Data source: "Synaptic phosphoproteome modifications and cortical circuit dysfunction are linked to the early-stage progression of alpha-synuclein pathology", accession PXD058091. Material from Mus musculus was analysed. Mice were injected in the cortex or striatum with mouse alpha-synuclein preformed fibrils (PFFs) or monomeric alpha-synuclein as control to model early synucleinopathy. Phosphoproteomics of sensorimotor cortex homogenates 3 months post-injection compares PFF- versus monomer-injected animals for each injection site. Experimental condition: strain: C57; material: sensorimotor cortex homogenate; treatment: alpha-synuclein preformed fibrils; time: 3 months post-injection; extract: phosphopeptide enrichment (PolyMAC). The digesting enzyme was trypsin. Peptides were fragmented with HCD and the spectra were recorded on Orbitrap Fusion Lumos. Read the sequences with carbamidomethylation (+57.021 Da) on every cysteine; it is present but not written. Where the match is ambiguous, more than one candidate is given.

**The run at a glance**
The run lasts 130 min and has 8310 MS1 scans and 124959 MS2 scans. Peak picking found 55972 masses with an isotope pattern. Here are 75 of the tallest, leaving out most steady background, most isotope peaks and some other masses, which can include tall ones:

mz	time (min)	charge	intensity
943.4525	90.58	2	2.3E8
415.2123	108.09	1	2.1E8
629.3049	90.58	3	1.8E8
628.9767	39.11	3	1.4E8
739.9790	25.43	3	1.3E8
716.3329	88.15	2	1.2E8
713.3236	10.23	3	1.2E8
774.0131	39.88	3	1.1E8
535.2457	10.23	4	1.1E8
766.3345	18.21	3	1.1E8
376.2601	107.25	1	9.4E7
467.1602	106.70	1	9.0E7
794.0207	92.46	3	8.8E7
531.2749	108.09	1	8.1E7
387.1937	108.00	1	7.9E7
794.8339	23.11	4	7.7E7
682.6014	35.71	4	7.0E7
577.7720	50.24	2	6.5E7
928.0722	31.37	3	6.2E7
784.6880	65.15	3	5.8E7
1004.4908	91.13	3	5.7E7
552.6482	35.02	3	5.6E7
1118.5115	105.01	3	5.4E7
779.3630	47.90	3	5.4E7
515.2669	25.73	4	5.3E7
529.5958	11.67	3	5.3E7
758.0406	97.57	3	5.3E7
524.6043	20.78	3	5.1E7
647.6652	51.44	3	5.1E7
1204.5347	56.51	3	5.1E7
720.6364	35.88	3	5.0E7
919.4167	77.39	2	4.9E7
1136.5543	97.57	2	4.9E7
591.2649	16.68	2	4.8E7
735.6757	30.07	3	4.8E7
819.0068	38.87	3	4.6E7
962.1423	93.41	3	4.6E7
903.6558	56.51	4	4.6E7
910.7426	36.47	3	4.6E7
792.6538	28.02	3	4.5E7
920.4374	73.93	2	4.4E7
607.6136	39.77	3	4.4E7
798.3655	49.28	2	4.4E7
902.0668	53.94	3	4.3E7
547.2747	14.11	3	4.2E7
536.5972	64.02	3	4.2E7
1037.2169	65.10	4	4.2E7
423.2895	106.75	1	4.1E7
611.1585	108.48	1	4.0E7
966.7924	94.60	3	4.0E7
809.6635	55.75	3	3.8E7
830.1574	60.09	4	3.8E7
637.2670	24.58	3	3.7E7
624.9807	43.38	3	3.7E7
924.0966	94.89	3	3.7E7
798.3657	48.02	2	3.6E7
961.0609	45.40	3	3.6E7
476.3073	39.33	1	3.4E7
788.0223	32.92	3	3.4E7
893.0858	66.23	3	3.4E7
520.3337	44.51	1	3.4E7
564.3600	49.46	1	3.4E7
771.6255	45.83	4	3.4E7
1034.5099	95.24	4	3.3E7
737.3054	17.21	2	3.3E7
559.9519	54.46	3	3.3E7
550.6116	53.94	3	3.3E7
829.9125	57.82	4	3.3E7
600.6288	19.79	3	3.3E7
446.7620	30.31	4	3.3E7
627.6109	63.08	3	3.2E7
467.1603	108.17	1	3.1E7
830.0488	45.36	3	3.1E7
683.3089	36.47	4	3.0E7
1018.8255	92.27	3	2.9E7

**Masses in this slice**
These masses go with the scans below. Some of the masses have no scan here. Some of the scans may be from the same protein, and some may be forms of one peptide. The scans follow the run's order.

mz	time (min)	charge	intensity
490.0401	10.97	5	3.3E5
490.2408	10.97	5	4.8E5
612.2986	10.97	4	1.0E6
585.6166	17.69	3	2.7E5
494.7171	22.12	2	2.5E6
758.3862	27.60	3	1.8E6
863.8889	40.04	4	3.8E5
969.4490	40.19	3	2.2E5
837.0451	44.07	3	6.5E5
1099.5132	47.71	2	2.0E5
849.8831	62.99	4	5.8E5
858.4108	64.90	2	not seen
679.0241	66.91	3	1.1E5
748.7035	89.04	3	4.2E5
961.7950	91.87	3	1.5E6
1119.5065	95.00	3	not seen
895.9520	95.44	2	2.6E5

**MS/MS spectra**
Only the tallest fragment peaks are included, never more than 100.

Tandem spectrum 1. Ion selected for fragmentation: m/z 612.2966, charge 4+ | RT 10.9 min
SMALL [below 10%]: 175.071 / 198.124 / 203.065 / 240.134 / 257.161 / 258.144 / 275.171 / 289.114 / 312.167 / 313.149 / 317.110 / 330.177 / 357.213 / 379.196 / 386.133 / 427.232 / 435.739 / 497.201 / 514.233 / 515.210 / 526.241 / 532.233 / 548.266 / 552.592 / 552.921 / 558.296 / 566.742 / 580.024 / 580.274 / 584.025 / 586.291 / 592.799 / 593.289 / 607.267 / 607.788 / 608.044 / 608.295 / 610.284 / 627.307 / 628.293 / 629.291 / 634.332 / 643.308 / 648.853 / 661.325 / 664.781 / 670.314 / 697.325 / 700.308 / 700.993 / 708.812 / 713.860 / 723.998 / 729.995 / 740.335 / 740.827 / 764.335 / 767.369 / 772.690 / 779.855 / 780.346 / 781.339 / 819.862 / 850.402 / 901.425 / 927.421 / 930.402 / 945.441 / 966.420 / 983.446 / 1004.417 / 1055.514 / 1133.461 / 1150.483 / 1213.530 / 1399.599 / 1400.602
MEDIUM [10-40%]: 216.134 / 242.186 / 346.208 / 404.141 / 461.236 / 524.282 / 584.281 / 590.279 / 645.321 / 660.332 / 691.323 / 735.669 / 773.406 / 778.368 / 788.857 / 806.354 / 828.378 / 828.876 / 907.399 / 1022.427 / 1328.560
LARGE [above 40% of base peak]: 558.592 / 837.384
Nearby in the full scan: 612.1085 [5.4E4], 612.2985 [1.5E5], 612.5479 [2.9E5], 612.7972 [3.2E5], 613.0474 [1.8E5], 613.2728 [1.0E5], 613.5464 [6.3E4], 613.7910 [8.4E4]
Possible identities:
#1 LKDSNSKPPSNKQDTDTEDAQK, near certain, 99%
Source protein: Neurabin-1 (Ppp1r9a, Q7TN74)
Ions assigned: internal-DS-CO (175.071), internal-SK-H2O (198.124), internal-DS (203.065), internal-SK (216.134), b2 (242.186), y2-H2O (257.161), y2-NH3 (258.144), y2 (275.171), internal-SNS (289.114), internal-NSK-H2O (312.167), internal-DSN (317.110), internal-NSK (330.177), y3 (346.208), b3 (357.213), internal-DSNS (404.141), internal-NSKP (427.232), b8^2 (435.739), y4 (461.236), internal-PPSNK (524.282), y14^3 (526.241), y15^3 (558.592), y10-H2O^2 (566.742), y21^4 (584.025), y21^4 iso1 (584.281), y5 (590.279), precursor-H2O^4 (607.788), precursor-NH3^4 (608.044), precursor-NH3^4 iso1 (608.295), b6-H2O (627.307), b6-NH3 (628.293), b6 (645.321), b12^2 (648.853), internal-PSNKQD (670.314), y6 (691.323), y19^3 (697.325), b19^3 (700.993), y20^3 (735.669), y13^2 (740.335), b21^3 (767.369), b7 (773.406), y21^3 (778.368), y14-H2O^2 (779.855), y14-NH3^2 (780.346), y14^2 (788.857), y7 (806.354), y15-H2O^2 (828.378), y15-NH3^2 (828.876), y15^2 (837.384), y16^2 (901.425), y8 (907.399), y9-H2O (1004.417), y9 (1022.427), y10-NH3 (1133.461), y10 (1150.483)

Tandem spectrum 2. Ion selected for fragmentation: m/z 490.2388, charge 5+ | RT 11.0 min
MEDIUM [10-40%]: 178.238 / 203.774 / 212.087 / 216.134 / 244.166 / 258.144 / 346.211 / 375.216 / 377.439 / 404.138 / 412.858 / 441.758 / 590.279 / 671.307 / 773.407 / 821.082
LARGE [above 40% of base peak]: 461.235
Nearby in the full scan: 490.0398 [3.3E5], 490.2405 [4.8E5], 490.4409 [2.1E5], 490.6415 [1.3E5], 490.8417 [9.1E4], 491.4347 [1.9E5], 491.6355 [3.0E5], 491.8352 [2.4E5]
Possible identities:
#1 LKDSNSKPPSNKQDTDTEDAQK isolated at M+1, long shot, 30%
#2 LKDSNSKPPSN(+0.98)KQDTDTEDAQK, long shot, 20%
#3 LKDSN(+0.98)SKPPSNKQDTDTEDAQK, long shot, 10%
Deamidation and a 13C precursor both add about 1 Da.
Source protein: Neurabin-1 (Ppp1r9a, Q7TN74), if the peptide is right
Ions assigned, taking the likeliest candidate: internal-SK (216.134), y2-NH3 (258.144), y3 (346.211), internal-DSNS (404.138), y4 (461.235), y5 (590.279), b7 (773.407)

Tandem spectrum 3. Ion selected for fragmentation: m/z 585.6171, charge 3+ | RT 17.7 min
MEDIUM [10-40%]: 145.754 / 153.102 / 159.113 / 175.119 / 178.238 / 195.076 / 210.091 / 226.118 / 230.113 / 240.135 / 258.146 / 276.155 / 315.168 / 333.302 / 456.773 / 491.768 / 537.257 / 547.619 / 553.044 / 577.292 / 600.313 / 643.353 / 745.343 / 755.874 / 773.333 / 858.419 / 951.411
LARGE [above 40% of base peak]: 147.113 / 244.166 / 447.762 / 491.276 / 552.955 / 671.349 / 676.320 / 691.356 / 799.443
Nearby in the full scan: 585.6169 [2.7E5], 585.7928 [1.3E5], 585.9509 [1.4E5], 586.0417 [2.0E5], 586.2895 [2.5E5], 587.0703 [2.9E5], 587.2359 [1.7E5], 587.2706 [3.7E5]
Possible identities:
#1 SVRGEAAKLS(+79.97)PSSEEK, very likely, 90%
Source protein: DnaJ homolog subfamily B member 2 (Dnajb2, Q9QYI5)
Ions assigned: y1 (147.113), a2 (159.113), y2-H2O (258.146), y2 (276.155), b9-H2O^2 (447.762), b9^2 (456.773), b10-H3PO4^2 (491.276), precursor-H3PO4^3 (552.955), b6 (600.313), a7 (643.353), b7 (671.349), y6 (676.320), b14-H3PO4^2 (691.356), y7-H3PO4 (745.343), b15-H3PO4^2 (755.874), b8 (799.443), y8-H3PO4 (858.419)

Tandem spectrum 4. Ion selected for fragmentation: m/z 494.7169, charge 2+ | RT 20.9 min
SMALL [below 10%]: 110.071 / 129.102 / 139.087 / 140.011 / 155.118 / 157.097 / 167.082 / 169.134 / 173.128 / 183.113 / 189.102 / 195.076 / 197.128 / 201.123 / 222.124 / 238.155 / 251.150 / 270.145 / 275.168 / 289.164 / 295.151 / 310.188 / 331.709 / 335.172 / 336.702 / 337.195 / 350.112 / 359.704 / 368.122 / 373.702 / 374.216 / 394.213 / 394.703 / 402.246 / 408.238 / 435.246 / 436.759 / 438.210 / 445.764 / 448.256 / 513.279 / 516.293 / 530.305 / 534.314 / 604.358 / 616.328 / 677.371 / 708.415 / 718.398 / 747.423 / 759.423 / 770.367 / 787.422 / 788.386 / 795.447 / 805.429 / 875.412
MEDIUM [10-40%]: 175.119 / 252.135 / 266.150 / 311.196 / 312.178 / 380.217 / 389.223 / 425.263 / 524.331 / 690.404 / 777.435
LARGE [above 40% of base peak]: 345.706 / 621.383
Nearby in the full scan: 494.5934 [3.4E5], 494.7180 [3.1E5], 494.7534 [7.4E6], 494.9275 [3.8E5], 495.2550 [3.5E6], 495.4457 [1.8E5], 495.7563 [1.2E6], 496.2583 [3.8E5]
Possible identities:
#1 SGS(+79.97)FQGAVR, likely, 80%
#2 S(+79.97)GSFQGAVR, long shot, 5%
Localization is not certain.
Source protein: Calcium-transporting ATPase (Atp2b3, A2ALL9)
Ions assigned, taking the likeliest candidate: y1 (175.119), y7-H3PO4^2 (373.702), y4 (402.246), y5-NH3 (513.279), y5 (530.305), y6 (677.371)

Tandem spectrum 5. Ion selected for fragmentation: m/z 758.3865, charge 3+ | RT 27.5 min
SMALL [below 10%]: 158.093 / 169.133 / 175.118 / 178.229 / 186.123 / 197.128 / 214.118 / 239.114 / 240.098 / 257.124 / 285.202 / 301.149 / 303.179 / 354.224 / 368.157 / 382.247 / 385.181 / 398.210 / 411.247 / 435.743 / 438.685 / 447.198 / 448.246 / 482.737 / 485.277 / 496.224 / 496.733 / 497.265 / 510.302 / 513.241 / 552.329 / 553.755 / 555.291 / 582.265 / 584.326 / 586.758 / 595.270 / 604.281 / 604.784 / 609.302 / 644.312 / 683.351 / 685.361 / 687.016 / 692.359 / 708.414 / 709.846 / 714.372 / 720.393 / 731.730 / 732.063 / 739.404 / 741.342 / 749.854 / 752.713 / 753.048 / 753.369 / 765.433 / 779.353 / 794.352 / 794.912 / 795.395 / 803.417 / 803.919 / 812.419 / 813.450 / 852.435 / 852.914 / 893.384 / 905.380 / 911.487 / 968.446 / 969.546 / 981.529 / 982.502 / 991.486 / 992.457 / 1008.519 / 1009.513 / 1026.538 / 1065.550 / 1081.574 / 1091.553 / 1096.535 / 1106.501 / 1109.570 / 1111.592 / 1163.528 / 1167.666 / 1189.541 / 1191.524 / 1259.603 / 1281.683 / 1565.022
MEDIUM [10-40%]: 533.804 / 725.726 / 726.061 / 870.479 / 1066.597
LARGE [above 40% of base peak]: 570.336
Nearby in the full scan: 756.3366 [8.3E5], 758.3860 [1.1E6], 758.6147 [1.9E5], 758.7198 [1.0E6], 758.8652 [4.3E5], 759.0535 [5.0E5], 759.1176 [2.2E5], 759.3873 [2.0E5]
Possible identities:
#1 VM(+15.99)ATFTEFYTTLLGFVNFR, toss-up, 40%
Source protein: Pescadillo homolog (Pes1, Q9EQ61), if the peptide is right
Ions assigned: y1-NH3 (158.093), y1 (175.118), y9^2 (533.804), y10^2 (584.326), y12^2 (739.404), precursor-NH3^3 (752.713), precursor-NH3^3 iso1 (753.048), y13-H2O^2 (794.912), y13-NH3^2 (795.395), y13^2 (803.919), y9 (1066.597), b9 (1106.501), y10 (1167.666), b10-H2O (1189.541)

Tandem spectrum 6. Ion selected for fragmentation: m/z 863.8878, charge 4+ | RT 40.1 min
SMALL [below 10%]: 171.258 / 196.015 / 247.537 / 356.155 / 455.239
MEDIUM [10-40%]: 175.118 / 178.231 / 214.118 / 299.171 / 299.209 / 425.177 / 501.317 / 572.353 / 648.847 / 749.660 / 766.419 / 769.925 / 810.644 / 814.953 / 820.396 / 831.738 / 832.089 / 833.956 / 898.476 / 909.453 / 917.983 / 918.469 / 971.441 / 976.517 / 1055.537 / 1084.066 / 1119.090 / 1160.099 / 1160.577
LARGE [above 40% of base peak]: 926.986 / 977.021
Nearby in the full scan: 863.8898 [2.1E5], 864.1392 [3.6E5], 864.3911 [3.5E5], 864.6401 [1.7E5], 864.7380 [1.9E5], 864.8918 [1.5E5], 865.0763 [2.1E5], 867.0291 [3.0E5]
Possible identities:
#1 VGGLAS(+79.97)GTGS(+79.97)ATS(+79.97)GGTVGEQSRPGAQEQLATKPR, long shot, 20%
#2 VGGLAS(+79.97)GTGS(+79.97)AT(+79.97)SGGTVGEQSRPGAQEQLATKPR, long shot, 10%
#3 VGGLAS(+79.97)GT(+79.97)GSATS(+79.97)GGTVGEQSRPGAQEQLATKPR, long shot, 10%
#4 VGGLAS(+79.97)GT(+79.97)GS(+79.97)ATSGGTVGEQSRPGAQEQLATKPR, long shot, 10%
Localization is not certain.
Source protein: Gap junction gamma-2 protein (Gjc2, Q8BQU6), if the peptide is right
Ions assigned, taking the likeliest candidate: y1 (175.118), b3 (214.118), internal-GGLA (299.171), y4 (501.317), y5 (572.353), y14^2 (769.925), y15^2 (833.956), y16^2 (898.476), y17-H2O^2 (917.983), y17-NH3^2 (918.469), y17^2 (926.986), y18^2 (976.517), y18^2 iso1 (977.021), y21^2 (1084.066)

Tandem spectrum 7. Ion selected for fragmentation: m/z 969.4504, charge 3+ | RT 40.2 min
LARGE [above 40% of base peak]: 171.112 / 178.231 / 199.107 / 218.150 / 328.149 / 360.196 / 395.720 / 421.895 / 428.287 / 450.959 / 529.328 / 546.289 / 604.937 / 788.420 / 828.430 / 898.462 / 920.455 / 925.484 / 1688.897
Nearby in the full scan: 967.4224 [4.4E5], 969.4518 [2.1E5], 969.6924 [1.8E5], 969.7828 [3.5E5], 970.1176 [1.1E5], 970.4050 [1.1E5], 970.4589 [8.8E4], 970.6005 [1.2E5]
Possible identities:
#1 TPEKLDNTPAS(+79.97)PPRS(+79.97)PTEPSDTPIAK, long shot, 25%
#2 TPEKLDNT(+79.97)PAS(+79.97)PPRSPTEPSDTPIAK, long shot, 10%
#3 TPEKLDNT(+79.97)PASPPRS(+79.97)PTEPSDTPIAK, long shot, 10%
#4 TPEKLDNTPASPPRS(+79.97)PT(+79.97)EPSDTPIAK, long shot, 5%
Localization is not certain.
Source protein: Transforming acidic coiled-coil-containing protein 2 (Tacc2, Q9JJG0), if the peptide is right
Ions assigned, taking the likeliest candidate: a2 (171.112), b2 (199.107), y2 (218.150), b3 (328.149), y4 (428.287), y5 (529.328), y8 (828.430)

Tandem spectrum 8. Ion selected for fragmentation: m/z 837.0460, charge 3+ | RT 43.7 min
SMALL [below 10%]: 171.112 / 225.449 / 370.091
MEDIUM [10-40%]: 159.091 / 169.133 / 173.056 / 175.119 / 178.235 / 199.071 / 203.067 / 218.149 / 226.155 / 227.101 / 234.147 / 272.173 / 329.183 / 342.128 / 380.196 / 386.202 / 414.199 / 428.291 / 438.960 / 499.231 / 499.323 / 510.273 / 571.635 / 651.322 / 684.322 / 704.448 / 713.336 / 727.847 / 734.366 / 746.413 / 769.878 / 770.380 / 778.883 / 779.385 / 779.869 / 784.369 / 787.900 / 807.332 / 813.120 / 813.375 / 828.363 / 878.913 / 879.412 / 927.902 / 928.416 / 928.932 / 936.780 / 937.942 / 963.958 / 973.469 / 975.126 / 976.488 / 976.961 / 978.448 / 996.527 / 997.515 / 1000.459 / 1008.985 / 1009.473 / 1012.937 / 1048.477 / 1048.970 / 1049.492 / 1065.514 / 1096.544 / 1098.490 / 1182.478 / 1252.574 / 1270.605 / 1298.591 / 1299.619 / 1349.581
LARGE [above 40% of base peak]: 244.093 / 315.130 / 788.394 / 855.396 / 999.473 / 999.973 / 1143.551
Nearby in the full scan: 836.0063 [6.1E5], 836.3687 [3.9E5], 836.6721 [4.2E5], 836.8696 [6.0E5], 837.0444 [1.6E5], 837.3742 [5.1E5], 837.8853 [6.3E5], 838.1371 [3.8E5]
Possible identities:
#1 DGAAVAAVSADRDS(+79.97)PPCAGLNATSR, likely, 65%
#2 DGAAVAAVS(+79.97)ADRDSPPCAGLNATSR, long shot, 20%
Localization is not certain.
Source protein: Gap junction gamma-2 protein (Gjc2, Q8BQU6)
Ions assigned, taking the likeliest candidate: b2 (173.056), y1 (175.119), b3 (244.093), b4 (315.130), internal-AAVS (329.183), a5 (386.202), b5 (414.199), internal-PCAGL (499.231), y17-H3PO4^2 (878.913), y17-H3PO4^2 iso1 (879.412), y17^2 (927.902), y19-H3PO4^2 (963.958), y20-H3PO4^2 (999.473), y20-H3PO4^2 iso1 (999.973), y19^2 (1012.937), y20^2 (1048.477), y20^2 iso1 (1048.970), y11 (1143.551)

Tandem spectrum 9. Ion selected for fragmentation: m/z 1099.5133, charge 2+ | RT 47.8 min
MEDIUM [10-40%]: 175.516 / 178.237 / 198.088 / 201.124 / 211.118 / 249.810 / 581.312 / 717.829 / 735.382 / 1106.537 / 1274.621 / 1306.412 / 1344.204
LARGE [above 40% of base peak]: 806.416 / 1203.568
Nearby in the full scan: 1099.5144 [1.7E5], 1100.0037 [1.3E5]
Possible identities:
#1 TVNTVES(+79.97)LAPGGADAPGPAEHK, toss-up, 50%
#2 TVNT(+79.97)VESLAPGGADAPGPAEHK, toss-up, 40%
Localization is not certain.
Source protein: OTU domain-containing protein 7A (Otud7a, Q8R554)
Ions assigned, taking the likeliest candidate: b2 (201.124), y5 (581.312), y7 (735.382), y8 (806.416), y12 (1106.537), y13 (1203.568), y14 (1274.621)

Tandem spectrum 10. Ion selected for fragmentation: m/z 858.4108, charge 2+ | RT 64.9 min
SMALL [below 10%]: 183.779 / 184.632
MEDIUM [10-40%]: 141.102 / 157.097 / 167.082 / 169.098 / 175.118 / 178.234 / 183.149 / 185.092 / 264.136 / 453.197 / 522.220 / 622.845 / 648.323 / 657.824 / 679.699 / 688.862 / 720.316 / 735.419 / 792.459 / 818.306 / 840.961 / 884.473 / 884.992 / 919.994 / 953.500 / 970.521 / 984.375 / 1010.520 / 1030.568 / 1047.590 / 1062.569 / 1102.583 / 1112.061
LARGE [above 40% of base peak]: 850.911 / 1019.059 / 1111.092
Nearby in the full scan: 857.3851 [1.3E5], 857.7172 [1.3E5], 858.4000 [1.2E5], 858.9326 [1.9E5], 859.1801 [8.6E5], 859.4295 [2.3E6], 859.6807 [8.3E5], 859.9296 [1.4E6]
Possible identities: no confident match

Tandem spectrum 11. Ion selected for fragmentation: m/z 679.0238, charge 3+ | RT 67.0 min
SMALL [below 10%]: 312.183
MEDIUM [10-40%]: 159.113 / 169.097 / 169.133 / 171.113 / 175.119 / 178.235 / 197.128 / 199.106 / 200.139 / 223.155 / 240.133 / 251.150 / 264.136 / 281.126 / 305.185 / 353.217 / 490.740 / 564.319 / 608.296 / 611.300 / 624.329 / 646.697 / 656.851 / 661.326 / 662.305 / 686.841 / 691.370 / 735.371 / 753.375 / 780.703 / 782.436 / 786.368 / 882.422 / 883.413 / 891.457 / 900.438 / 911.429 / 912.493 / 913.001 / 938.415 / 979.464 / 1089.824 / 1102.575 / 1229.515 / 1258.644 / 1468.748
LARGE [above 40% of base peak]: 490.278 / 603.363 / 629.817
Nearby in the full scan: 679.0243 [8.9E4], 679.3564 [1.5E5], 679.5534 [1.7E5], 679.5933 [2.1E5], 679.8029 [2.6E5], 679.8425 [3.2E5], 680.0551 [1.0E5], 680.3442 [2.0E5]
Possible identities:
#1 IGVAKPLPLS(+79.97)PEEGYVSAK, near certain, 99%
Source protein: Multiple PDZ domain protein (Mpdz, Q8VBX6)
Ions assigned: b2 (171.113), y2-H2O (200.139), y3 (305.185), y6 (624.329), y12-H3PO4^2 (629.817), y7-H2O (735.371), y7 (753.375), y8 (882.422), b17-H2O^2 (900.438), y18-H3PO4^2 (912.493), y18-H3PO4^2 iso1 (913.001), y9 (979.464), y12-H3PO4 (1258.644), b14 (1468.748)

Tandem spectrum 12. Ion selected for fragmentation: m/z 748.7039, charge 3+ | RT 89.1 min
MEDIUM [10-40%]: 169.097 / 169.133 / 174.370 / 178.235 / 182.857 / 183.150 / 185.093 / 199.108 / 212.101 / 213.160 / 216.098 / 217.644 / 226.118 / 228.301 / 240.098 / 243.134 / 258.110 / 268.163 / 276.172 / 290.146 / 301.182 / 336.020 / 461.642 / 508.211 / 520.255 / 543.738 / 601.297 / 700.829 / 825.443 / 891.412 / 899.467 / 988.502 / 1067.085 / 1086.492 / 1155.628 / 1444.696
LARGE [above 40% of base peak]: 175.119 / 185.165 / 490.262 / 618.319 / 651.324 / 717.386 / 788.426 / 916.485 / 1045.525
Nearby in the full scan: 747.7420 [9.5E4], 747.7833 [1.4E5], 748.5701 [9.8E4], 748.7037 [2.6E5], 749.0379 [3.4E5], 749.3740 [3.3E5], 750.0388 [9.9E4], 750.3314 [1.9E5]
Possible identities:
#1 VLTNFKS(+79.97)SEIEQAVQSLDR, toss-up, 50%
#2 VLT(+79.97)NFKSSEIEQAVQSLDR, long shot, 30%
#3 VLTNFKSS(+79.97)EIEQAVQSLDR, long shot, 20%
Localization is not certain.
Source protein: Actin-related protein 2/3 complex subunit 5-like protein (Arpc5l, Q9D898)
Ions assigned, taking the likeliest candidate: y1 (175.119), a2 (185.165), b2 (213.160), internal-TN (216.098), internal-EQ-H2O (240.098), internal-EI (243.134), internal-EQ (258.110), internal-FK (276.172), y2 (290.146), y4 (490.262), y5-NH3 (601.297), y5 (618.319), y6 (717.386), y7 (788.426), y8 (916.485), b9-H3PO4 (988.502), y9 (1045.525), b9 (1086.492)

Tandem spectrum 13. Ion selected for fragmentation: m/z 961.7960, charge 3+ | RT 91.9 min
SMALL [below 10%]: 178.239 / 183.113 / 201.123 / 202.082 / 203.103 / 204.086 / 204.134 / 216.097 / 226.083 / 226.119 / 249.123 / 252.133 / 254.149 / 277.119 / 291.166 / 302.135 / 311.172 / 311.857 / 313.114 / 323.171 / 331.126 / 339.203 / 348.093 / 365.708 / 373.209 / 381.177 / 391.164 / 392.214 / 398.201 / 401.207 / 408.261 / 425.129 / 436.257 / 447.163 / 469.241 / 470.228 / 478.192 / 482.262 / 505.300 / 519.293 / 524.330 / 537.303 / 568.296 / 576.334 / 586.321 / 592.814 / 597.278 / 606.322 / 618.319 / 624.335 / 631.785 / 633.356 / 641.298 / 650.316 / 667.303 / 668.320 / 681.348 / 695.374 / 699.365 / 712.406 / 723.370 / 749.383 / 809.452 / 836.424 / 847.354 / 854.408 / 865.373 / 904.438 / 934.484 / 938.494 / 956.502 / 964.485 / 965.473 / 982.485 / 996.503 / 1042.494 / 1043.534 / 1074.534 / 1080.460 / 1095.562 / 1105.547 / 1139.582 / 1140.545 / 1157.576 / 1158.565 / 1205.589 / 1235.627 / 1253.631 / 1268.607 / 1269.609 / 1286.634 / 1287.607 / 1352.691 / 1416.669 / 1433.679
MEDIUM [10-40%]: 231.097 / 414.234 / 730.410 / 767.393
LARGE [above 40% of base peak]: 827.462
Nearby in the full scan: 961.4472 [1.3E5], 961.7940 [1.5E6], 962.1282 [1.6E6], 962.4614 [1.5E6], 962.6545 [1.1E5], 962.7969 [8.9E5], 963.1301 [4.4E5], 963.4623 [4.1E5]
Possible identities:
#1 TEAVS(+79.97)PTVSQLSAVFENSEPPGALTSGK, very likely, 95%
Source protein: Neurabin-1 (Ppp1r9a, Q7TN74)
Ions assigned: internal-TV-H2O (183.113), internal-TV (201.123), internal-NS (202.082), a2 (203.103), y2 (204.134), internal-SQ (216.097), internal-PGA (226.119), b2 (231.097), internal-FE-CO (249.123), internal-PPG (252.133), internal-FE (277.119), y3 (291.166), b3 (302.135), internal-ENS-H2O (313.114), internal-PPGA (323.171), internal-ENS (331.126), internal-PGAL (339.203), y8^2 (365.708), a4 (373.209), internal-EPPG (381.177), internal-FEN (391.164), y4 (392.214), b4 (401.207), y9^2 (414.234), internal-PPGAL (436.257), b5-H3PO4 (470.228), internal-FENS (478.192), y5 (505.300), internal-PPGALT (537.303), y6 (576.334), y7 (633.356), b7-H3PO4 (668.320), y8 (730.410), b8-H3PO4 (767.393), y9-H2O (809.452), y9 (827.462), b8-H2O (847.354), b8 (865.373), y10-H2O (938.494), y10 (956.502), b10-H3PO4 (982.485), y11 (1043.534), b10 (1080.460), b11-H3PO4 (1095.562), y12-NH3 (1140.545), y12 (1157.576), b13-H3PO4 (1253.631), y13-H2O (1268.607), y14-NH3 (1416.669), y14 (1433.679)

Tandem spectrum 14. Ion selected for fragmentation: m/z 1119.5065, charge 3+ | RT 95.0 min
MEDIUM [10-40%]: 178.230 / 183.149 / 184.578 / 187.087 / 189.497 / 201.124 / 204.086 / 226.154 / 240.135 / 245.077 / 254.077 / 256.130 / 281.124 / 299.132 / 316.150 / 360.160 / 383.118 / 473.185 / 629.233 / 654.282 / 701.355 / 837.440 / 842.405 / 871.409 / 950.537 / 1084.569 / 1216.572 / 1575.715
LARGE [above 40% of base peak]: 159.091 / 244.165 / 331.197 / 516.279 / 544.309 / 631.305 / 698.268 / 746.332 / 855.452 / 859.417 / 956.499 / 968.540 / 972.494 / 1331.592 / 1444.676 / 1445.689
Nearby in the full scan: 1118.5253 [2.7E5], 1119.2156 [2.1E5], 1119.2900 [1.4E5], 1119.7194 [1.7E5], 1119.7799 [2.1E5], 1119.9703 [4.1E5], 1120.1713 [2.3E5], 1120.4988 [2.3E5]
Possible identities:
#1 TPGLSQSLALSSDES(+79.97)LDMIDDEILDDGQSPK, likely, 65%
#2 TPGLSQSLALSS(+79.97)DESLDMIDDEILDDGQSPK, long shot, 25%
#3 TPGLSQSLALS(+79.97)SDESLDMIDDEILDDGQSPK, long shot, 5%
Localization is not certain.
Source protein: Neurabin-1 (Ppp1r9a, Q7TN74)
Ions assigned, taking the likeliest candidate: internal-LS (201.124), y2-H2O (226.154), y2 (244.165), internal-DE (245.077), b3 (256.130), y6^2 (316.150), y3 (331.197), internal-LDM (360.160), internal-IDDE (473.185), y5 (516.279), y6 (631.305), y7 (746.332), b9-H2O (837.440), b9 (855.452), y8 (859.417), b10-H2O (950.537), b10 (968.540), y9 (972.494), y11 (1216.572), y12 (1331.592), y13 (1444.676), y13 iso1 (1445.689), y14 (1575.715)

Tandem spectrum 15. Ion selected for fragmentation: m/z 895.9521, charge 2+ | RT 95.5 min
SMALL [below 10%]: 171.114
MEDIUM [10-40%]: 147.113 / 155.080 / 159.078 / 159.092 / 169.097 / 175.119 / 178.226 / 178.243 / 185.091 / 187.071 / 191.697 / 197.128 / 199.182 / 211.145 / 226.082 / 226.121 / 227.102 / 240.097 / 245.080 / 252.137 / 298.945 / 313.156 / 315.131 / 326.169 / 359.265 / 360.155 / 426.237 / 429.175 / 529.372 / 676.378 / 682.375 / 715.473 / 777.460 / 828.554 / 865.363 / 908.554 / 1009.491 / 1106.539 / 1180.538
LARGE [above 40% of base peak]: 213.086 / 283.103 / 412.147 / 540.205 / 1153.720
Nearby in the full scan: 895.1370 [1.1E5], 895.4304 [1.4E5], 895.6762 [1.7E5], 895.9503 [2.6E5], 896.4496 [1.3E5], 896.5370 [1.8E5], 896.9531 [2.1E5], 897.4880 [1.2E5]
Possible identities:
#1 (+42.01)-S(+79.97)GGGEQPDILSVGILVK, near certain, 99%
Source protein: Tau-tubulin kinase 2 (Ttbk2, Q3UVR3)
Ions assigned: y1 (147.113), internal-GE-CO (159.078), internal-GI (171.114), internal-PD-CO (185.091), internal-GE (187.071), internal-PD (213.086), b3-H3PO4 (226.082), internal-QP (226.121), b4-H3PO4 (283.103), internal-GEQ (315.131), internal-PDI (326.169), y3 (359.265), b5-H3PO4 (412.147), y5 (529.372), b6-H3PO4 (540.205), y7 (715.473), y8 (828.554), b9-H3PO4 (865.363), y11 (1153.720)

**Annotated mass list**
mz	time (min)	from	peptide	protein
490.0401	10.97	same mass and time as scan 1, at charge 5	LKDSNSKPPSNKQDTDTEDAQK	Ppp1r9a
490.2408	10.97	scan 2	LKDSNSKPPSNKQDTDTEDAQK isolated at M+1 (only a guess)	Ppp1r9a, if the peptide is right
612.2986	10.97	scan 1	LKDSNSKPPSNKQDTDTEDAQK	Ppp1r9a
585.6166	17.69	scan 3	SVRGEAAKLS(+79.97)PSSEEK	Dnajb2
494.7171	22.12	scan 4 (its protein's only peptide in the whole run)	SGS(+79.97)FQGAVR (site uncertain)	Atp2b3 (rests on one peptide)
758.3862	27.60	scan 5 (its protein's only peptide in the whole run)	VM(+15.99)ATFTEFYTTLLGFVNFR (only a guess)	Pes1, if the peptide is right (rests on one peptide)
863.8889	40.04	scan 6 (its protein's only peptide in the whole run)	VGGLAS(+79.97)GTGS(+79.97)ATS(+79.97)GGTVGEQSRPGAQEQLATKPR (only a guess)	Gjc2, if the peptide is right (rests on one peptide)
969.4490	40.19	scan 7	TPEKLDNTPAS(+79.97)PPRS(+79.97)PTEPSDTPIAK (only a guess)	Tacc2, if the peptide is right
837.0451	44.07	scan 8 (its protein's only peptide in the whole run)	DGAAVAAVSADRDS(+79.97)PPCAGLNATSR (site uncertain)	Gjc2 (rests on one peptide)
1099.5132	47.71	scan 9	TVNTVES(+79.97)LAPGGADAPGPAEHK (site uncertain)	Otud7a
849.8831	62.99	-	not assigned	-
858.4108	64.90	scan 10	not assigned	-
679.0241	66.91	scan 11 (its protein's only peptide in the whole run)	IGVAKPLPLS(+79.97)PEEGYVSAK	Mpdz (rests on one peptide)
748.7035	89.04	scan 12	VLTNFKS(+79.97)SEIEQAVQSLDR (site uncertain)	Arpc5l
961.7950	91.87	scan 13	TEAVS(+79.97)PTVSQLSAVFENSEPPGALTSGK	Ppp1r9a
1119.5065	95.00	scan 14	TPGLSQSLALSSDES(+79.97)LDMIDDEILDDGQSPK (site uncertain)	Ppp1r9a
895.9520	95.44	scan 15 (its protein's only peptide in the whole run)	(+42.01)-S(+79.97)GGGEQPDILSVGILVK	Ttbk2 (rests on one peptide)

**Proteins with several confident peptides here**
- Scans 1, 13 and 14: 3 peptides of Neurabin-1 (Ppp1r9a, Q7TN74). These scans cover residues 195-222, 252-273 and 947-977 of its 1095 residues. Scan 2 may belong here too.